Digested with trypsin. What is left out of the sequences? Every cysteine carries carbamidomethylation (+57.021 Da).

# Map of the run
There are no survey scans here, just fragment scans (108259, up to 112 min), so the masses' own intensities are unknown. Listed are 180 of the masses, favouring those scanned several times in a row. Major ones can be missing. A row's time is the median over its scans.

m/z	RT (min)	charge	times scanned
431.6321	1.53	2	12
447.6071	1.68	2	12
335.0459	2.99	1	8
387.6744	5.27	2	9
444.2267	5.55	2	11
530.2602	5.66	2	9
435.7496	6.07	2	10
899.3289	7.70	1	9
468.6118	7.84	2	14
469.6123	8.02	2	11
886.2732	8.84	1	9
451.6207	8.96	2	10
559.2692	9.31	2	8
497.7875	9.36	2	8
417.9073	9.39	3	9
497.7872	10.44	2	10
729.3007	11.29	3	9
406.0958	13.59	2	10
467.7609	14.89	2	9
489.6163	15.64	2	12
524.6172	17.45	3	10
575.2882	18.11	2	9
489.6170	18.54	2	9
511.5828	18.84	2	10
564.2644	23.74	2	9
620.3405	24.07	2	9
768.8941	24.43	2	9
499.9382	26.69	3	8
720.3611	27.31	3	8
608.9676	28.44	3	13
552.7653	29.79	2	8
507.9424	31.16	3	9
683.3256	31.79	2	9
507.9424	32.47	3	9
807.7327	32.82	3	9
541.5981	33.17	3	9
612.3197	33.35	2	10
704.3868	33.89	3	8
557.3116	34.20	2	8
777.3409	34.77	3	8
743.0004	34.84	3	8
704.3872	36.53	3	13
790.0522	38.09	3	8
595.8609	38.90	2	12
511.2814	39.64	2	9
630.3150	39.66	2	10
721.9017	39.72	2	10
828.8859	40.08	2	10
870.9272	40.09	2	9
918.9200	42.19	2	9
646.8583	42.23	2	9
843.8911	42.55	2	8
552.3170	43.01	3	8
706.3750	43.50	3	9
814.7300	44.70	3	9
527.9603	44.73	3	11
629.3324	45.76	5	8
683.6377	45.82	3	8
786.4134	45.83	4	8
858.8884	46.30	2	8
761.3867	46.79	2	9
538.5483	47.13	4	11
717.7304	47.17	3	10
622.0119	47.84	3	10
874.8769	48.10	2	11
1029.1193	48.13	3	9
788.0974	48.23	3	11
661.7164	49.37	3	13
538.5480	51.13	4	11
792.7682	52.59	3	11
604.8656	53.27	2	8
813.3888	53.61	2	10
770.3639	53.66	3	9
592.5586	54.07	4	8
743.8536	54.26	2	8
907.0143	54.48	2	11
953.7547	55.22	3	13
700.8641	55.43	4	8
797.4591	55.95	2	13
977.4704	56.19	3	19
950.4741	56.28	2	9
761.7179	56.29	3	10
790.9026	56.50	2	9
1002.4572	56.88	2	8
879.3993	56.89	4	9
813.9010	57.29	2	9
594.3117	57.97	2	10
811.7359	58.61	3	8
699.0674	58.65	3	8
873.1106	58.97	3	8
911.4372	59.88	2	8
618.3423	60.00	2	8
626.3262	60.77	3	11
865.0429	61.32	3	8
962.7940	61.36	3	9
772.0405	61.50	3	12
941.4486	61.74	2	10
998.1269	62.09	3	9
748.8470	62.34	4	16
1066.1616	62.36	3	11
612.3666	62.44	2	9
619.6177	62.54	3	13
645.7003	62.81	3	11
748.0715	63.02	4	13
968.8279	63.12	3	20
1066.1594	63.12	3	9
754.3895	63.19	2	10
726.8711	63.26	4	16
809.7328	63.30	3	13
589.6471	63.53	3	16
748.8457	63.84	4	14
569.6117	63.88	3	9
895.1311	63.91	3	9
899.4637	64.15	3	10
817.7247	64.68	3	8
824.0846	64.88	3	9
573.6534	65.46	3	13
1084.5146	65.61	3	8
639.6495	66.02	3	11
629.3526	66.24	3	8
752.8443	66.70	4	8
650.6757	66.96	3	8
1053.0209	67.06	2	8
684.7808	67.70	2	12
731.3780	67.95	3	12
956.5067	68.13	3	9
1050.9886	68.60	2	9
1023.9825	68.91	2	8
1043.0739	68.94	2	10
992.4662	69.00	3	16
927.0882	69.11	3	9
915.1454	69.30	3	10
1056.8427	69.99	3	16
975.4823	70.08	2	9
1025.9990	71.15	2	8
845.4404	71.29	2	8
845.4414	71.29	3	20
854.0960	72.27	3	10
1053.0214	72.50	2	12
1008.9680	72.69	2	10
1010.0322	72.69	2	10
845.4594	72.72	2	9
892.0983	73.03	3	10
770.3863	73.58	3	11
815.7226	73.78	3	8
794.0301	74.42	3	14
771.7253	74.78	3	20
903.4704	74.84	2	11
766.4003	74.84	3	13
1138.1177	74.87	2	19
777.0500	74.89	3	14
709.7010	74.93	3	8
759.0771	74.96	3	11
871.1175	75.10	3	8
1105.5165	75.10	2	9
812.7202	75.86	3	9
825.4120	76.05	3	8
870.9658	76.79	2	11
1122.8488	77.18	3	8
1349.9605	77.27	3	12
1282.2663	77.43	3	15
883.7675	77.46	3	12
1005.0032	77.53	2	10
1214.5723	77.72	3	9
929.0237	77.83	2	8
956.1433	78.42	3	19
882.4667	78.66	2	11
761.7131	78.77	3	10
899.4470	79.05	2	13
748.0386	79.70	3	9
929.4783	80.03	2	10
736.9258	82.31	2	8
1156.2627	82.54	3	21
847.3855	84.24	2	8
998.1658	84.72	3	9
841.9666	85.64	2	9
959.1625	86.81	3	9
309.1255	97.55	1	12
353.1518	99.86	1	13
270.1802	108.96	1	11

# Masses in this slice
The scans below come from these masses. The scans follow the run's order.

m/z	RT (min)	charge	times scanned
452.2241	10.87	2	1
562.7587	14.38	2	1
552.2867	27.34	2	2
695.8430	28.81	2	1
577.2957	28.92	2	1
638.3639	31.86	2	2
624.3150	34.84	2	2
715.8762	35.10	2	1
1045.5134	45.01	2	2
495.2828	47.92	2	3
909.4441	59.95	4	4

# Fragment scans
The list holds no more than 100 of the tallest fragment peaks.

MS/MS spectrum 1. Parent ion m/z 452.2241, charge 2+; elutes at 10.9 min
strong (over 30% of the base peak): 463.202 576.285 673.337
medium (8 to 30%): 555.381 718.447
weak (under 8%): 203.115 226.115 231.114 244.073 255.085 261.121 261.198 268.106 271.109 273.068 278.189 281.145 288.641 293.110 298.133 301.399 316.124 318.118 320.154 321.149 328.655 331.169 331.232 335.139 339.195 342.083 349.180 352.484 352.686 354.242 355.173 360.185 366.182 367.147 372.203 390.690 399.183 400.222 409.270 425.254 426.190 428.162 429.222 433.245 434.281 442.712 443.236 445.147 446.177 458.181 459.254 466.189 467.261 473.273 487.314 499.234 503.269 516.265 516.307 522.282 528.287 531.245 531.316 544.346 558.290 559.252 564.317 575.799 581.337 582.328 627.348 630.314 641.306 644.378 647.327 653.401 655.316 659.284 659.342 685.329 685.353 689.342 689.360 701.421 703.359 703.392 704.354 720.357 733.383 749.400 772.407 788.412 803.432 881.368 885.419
Interpreted peaks: 463.20: y3, 576.29: y4, 673.34: y5, 772.41: y6, 231.11: b2, 318.12: y2-NH3, 446.18: y3-NH3, 328.66: y5-NH3^2
Top candidate: MVPIQCR (low, 60%) or anything else (low, 40%)

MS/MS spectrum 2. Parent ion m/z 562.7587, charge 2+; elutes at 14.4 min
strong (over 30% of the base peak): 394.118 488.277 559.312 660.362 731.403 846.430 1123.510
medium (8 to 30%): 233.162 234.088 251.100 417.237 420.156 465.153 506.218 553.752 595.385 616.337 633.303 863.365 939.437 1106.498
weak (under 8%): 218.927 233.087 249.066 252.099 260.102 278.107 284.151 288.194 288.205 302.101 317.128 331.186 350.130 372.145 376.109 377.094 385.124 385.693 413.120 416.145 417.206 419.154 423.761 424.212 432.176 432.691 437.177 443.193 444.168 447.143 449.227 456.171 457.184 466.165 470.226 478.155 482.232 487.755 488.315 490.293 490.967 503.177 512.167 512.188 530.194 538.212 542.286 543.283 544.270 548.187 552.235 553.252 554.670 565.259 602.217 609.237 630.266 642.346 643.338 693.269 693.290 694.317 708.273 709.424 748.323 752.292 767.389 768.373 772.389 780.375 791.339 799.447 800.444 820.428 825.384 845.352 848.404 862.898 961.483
Interpreted peaks: 288.21: y2, 417.24: y3, 488.28: y4, 559.31: y5, 660.36: y6, 731.40: y7, 846.43: y8, 394.12: b3, 465.15: b4, 708.27: b7, 542.29: y5-NH3, 642.35: y6-H2O, 643.34: y6-NH3, 376.11: b3-H2O, 447.14: b4-H2O, 548.19: b5-H2O, 251.10: a2, 553.75: precursor-H2O^2
Top candidate: YDDATAAEIR (very high, 99%)

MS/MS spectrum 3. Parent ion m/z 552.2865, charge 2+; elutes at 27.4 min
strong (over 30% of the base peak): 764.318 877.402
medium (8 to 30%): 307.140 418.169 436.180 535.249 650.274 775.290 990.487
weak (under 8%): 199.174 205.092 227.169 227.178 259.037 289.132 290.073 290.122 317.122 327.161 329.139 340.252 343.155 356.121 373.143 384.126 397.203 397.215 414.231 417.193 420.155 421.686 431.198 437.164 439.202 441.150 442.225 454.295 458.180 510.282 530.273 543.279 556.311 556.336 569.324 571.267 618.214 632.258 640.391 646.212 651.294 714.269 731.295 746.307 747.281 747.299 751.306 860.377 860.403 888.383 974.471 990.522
Interpreted peaks: 307.14: y2, 436.18: y3, 535.25: y4, 650.27: y5, 764.32: y6, 877.40: y7, 439.20: y7^2, 990.49: y8, 227.18: b2, 340.25: b3, 454.30: b4, 569.32: b5, 289.13: y2-H2O, 418.17: y3-H2O, 632.26: y5-H2O, 317.12: y5-NH3^2, 746.31: y6-H2O, 747.30: y6-NH3, 860.38: y7-NH3, 543.28: precursor-H2O^2, 442.23: internal INDV, 458.18: internal NDVE
Top candidate: LIINDVECK (very high, 99%)

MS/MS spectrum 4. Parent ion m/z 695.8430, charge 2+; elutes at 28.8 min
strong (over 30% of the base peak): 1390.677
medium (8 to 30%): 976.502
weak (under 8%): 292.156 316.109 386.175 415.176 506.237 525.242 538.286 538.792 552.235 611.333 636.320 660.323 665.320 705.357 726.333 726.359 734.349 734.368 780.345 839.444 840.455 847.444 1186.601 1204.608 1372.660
Interpreted peaks: 611.33: y5, 726.36: y6, 839.44: y7, 976.50: y8, 538.29: y9^2, 1204.61: y10, 660.32: y11^2, 316.11: b3, 415.18: b4, 552.24: b5, 665.32: b6, 780.35: b7, 1186.60: y10-H2O, 1390.68: precursor, 538.79: y9^2 isotope
Top candidate: ADEVHIDTLSYK (very high, 99%)

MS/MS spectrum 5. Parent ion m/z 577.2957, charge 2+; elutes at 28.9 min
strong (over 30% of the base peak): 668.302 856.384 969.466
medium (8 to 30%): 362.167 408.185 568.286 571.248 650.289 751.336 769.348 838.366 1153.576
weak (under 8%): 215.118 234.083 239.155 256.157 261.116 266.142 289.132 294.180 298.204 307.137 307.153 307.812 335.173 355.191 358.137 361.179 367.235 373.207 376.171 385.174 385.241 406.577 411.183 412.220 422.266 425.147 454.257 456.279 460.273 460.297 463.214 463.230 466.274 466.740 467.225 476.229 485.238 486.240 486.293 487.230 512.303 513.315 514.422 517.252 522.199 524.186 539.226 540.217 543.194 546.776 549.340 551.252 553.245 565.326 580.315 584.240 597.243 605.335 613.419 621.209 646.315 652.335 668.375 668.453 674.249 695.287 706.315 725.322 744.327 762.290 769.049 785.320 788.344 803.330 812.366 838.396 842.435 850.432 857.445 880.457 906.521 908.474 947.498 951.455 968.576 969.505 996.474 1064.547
Interpreted peaks: 307.14: y2, 408.19: y3, 571.25: y4, 668.30: y5, 769.35: y6, 385.17: y6^2, 856.38: y7, 969.47: y8, 485.24: y8^2, 298.20: b3, 385.24: b4, 486.29: b5, 289.13: y2-H2O, 553.25: y4-H2O, 650.29: y5-H2O, 751.34: y6-H2O, 376.17: y6-H2O^2, 838.37: y7-H2O, 951.46: y8-H2O, 476.23: y8-H2O^2, 1064.55: y9-H2O, 367.24: b4-H2O, 565.33: b6-H2O, 568.29: precursor-H2O^2, 1153.58: precursor, 362.17: internal TPY, 425.15: internal YTC, 463.21: internal TPYT, 522.20: internal PYTC
Top candidate: ALLSTPYTCK (very high, 99%)

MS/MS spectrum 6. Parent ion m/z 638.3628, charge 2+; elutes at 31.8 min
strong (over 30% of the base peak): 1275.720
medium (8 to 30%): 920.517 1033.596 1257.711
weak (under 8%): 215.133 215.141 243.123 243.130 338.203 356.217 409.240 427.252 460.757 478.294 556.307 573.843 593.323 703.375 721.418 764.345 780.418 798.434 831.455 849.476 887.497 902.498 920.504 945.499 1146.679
Interpreted peaks: 478.29: y4, 593.32: y5, 721.42: y6, 849.48: y7, 920.52: y8, 460.76: y8^2, 1033.60: y9, 1146.68: y10, 573.84: y10^2, 243.13: b2, 356.22: b3, 427.25: b4, 798.43: b7, 945.50: b8, 831.46: y7-H2O, 902.50: y8-H2O, 338.20: b3-H2O, 409.24: b4-H2O, 780.42: b7-H2O, 556.31: b10-H2O^2, 215.14: a2, 1275.72: precursor
Top candidate: EILAQKDFLAK (very high, 99%)

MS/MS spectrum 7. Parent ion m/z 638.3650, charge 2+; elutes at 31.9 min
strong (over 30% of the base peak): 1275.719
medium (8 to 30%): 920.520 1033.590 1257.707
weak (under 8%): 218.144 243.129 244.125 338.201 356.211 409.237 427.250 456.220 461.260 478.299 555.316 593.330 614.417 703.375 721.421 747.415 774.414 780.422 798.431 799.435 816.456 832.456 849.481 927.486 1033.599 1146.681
Same precursor as scan 6 and at about the same time. Shared peaks include scan 6's b7, y4, y5, y6, y7, y8, y9 and y10.
Interpreted peaks: 478.30: y4, 593.33: y5, 721.42: y6, 849.48: y7, 920.52: y8, 1033.60: y9, 1146.68: y10, 243.13: b2, 356.21: b3, 427.25: b4, 555.32: b5, 798.43: b7, 832.46: y7-NH3, 338.20: b3-H2O, 409.24: b4-H2O, 780.42: b7-H2O, 927.49: b8-H2O, 1275.72: precursor
Top candidate: EILAQKDFLAK (very high, 99%)

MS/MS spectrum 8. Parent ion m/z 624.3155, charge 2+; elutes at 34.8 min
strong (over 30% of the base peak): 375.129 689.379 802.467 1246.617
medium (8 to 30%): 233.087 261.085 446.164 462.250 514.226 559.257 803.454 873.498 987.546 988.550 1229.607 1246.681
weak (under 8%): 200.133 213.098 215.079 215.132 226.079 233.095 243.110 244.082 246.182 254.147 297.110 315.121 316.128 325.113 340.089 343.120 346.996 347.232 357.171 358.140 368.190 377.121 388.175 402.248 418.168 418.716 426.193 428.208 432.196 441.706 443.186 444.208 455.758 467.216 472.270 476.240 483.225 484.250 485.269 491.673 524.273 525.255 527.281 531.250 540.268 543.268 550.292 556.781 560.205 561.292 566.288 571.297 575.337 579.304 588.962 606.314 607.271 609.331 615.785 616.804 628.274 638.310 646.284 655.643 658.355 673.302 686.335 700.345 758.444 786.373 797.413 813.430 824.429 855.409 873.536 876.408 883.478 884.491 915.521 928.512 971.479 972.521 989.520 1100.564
Interpreted peaks: 246.18: y2, 347.23: y3, 462.25: y4, 575.34: y5, 689.38: y6, 802.47: y7, 873.50: y8, 987.55: y9, 261.09: b2, 375.13: b3, 446.16: b4, 559.26: b5, 673.30: b6, 786.37: b7, 485.27: y9-H2O^2, 550.29: y10-NH3^2, 233.10: a2, 444.21: internal NLDT, 988.55: y9 isotope
Top candidate: MENALNLDTVK (very high, 99%)

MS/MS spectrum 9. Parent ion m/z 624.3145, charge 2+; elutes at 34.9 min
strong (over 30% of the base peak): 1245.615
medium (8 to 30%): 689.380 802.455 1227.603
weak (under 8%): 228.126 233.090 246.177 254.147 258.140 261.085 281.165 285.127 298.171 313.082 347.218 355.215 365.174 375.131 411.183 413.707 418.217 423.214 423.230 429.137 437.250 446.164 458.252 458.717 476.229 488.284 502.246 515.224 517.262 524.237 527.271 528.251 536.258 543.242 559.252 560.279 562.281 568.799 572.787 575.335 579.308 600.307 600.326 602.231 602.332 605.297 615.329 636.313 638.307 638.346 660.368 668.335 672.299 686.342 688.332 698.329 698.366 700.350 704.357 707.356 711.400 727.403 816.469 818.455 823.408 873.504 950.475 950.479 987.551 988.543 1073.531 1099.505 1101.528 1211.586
The same precursor as scan 8 and at about the same time. Recurring here: that scan's b4, b5, y2, y5, y6, y7, y8 and y9.
Interpreted peaks: 246.18: y2, 575.34: y5, 689.38: y6, 802.46: y7, 873.50: y8, 437.25: y8^2, 987.55: y9, 375.13: b3, 446.16: b4, 559.25: b5, 1101.53: b10, 429.14: b4-NH3, 1073.53: a10
Top candidate: MENALNLDTVK (high, 90%)

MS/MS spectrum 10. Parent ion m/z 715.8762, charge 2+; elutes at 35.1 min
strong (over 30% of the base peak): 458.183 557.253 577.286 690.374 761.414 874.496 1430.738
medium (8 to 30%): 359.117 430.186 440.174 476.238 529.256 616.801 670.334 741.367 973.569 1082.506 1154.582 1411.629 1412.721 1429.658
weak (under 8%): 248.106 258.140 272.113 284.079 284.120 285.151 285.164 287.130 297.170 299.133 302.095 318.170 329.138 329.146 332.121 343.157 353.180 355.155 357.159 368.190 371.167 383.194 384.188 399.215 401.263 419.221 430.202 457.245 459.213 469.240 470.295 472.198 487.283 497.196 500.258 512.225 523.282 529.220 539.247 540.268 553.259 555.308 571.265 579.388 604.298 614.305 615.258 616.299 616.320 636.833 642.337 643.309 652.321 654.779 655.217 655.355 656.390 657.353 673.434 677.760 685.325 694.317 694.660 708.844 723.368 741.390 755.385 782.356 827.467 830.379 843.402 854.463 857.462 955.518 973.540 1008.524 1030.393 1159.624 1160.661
Interpreted peaks: 318.17: y3, 419.22: y4, 476.24: y5, 577.29: y6, 690.37: y7, 761.41: y8, 874.50: y9, 973.57: y10, 487.28: y10^2, 1159.62: y12, 329.15: b4, 458.18: b5, 557.25: b6, 670.33: b7, 741.37: b8, 854.46: b9, 955.52: b10, 459.21: y5-NH3, 857.46: y9-NH3, 440.17: b5-H2O, 539.25: b6-H2O, 652.32: b7-H2O, 723.37: b8-H2O, 529.26: a6, 642.34: a7, 1430.74: precursor, 302.10: internal DGE, 359.12: internal GDGE
Top candidate: VGDGEVLAITGTNGK (very high, 99%)

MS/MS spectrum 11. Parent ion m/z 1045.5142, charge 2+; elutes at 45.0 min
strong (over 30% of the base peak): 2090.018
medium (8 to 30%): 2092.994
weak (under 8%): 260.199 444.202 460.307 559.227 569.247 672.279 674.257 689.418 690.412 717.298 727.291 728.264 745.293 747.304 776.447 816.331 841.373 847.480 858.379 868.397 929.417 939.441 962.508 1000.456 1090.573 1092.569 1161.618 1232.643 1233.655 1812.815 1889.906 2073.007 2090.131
Interpreted peaks: 260.20: y2, 460.31: y4, 689.42: y6, 776.45: y7, 847.48: y8, 962.51: y9, 1090.57: y10, 1161.62: y11, 1232.64: y12, 1889.91: y18, 444.20: b4, 559.23: b5, 674.26: b6, 745.29: b7, 858.38: b8, 929.42: b9, 1000.46: b10, 727.29: b7-H2O, 728.26: b7-NH3, 1812.82: b18-H2O, 717.30: a7, 2090.02: precursor, 1233.66: y12 isotope
Top candidate: ISQDDDALAAQDASTQSLIK (very high, 99%)

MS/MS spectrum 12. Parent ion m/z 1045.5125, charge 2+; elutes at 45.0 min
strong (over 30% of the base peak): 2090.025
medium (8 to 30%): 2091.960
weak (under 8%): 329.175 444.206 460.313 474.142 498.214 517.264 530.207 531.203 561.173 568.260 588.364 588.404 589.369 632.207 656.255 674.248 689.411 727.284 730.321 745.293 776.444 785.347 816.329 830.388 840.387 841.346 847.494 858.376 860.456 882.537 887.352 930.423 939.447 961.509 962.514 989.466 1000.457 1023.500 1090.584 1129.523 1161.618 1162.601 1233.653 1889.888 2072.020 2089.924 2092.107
Same precursor as scan 11 and at about the same time. Shared peaks include scan 11's y4, y6, y7, y8, y9, y10, y11 and y18.
Interpreted peaks: 460.31: y4, 588.36: y5, 689.41: y6, 776.44: y7, 847.49: y8, 962.51: y9, 1090.58: y10, 1161.62: y11, 1889.89: y18, 329.18: b3, 444.21: b4, 674.25: b6, 745.29: b7, 858.38: b8, 1000.46: b10, 656.26: b6-H2O, 727.28: b7-H2O, 840.39: b8-H2O, 841.35: b8-NH3, 830.39: a8, 2090.03: precursor, 474.14: internal QDDD
Top candidate: ISQDDDALAAQDASTQSLIK (very high, 99%)

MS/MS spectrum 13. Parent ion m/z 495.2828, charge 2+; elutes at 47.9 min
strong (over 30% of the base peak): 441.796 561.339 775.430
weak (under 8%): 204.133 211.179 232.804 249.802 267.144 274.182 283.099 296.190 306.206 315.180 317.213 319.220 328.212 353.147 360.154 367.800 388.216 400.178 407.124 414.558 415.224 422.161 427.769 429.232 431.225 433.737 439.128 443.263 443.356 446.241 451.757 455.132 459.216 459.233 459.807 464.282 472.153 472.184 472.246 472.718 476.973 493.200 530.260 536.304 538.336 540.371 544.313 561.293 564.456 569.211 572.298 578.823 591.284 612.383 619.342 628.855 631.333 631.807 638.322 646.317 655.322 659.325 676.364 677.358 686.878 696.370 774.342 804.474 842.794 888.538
Interpreted peaks: 204.13: y2, 317.21: y3, 464.28: y4, 561.34: y5, 676.36: y6, 775.43: y7, 388.22: y7^2, 429.23: b4, 544.31: y5-NH3, 659.33: y6-NH3, 296.19: b3-H2O, 360.15: internal DPF
Top candidate: TIVDPFLGK (very high, 99%)

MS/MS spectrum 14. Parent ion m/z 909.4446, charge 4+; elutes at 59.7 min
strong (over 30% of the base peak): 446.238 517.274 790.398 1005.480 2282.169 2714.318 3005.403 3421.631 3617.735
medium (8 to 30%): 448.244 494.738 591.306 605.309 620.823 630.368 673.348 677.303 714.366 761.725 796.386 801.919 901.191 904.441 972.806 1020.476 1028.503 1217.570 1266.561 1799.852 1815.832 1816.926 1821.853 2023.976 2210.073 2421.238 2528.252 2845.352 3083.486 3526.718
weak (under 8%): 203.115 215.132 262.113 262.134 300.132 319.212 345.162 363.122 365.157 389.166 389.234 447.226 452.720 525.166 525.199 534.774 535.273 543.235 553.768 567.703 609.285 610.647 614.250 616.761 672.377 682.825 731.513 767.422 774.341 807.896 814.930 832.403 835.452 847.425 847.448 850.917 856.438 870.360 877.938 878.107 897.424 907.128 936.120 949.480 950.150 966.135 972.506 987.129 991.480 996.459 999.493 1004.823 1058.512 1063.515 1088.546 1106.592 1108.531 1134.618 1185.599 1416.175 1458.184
Interpreted peaks: 446.24: y4, 517.27: y5, 630.37: y6, 790.40: y7, 904.44: y8, 452.72: y8^2, 1005.48: y9, 553.77: y10^2, 1266.56: y11, 677.30: y12^2, 1416.18: y26^2, 591.31: b5, 535.27: b9^2, 2282.17: b21, 2845.35: b26, 3005.40: b27, 494.74: y9-NH3^2, 672.38: b6-H2O, 673.35: b6-NH3, 1108.53: b10-H2O, 2714.32: b25-NH3
Top candidate: TIVYNVNHQGLTNEDKIISAASCTTNCLAPMAK (high, 90%)

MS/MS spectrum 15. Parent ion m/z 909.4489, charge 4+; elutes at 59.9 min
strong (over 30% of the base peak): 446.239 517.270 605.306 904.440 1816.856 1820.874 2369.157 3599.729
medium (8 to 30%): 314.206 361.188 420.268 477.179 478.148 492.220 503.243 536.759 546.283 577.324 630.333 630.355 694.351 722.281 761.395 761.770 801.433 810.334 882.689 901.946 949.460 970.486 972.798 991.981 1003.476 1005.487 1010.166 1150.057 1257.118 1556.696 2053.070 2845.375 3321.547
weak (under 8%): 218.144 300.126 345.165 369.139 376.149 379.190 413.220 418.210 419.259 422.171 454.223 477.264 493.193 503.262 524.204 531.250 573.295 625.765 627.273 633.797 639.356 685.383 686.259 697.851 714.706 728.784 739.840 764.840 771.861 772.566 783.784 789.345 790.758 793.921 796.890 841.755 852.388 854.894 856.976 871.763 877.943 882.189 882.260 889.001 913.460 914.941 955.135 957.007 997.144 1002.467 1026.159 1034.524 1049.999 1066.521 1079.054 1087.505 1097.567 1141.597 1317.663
Same precursor as scan 14 and at about the same time. The peaks in common include scan 14's b26, y4, y5, y6, y8 and y9.
Interpreted peaks: 446.24: y4, 517.27: y5, 630.36: y6, 904.44: y8, 1005.49: y9, 503.24: y9^2, 633.80: y11^2, 3321.55: y30, 314.21: b3, 477.26: b4, 970.49: b17^2, 2053.07: b18, 1141.60: b21^2, 761.40: b21^3, 2369.16: b22, 2845.38: b26, 1002.47: b27^3, 573.30: b5-H2O, 1097.57: b20-NH3^2, 413.22: internal LAPM
Top candidate: TIVYNVNHQGLTNEDKIISAASCTTNCLAPMAK (high, 90%)

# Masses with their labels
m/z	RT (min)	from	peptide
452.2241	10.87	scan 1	MVPIQCR (uncertain)
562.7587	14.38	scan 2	YDDATAAEIR
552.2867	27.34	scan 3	LIINDVECK
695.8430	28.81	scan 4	ADEVHIDTLSYK
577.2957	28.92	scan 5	ALLSTPYTCK
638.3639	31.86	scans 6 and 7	EILAQKDFLAK
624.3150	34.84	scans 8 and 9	MENALNLDTVK
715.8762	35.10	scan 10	VGDGEVLAITGTNGK
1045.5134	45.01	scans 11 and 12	ISQDDDALAAQDASTQSLIK
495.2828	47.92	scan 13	TIVDPFLGK
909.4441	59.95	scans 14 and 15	TIVYNVNHQGLTNEDKIISAASCTTNCLAPMAK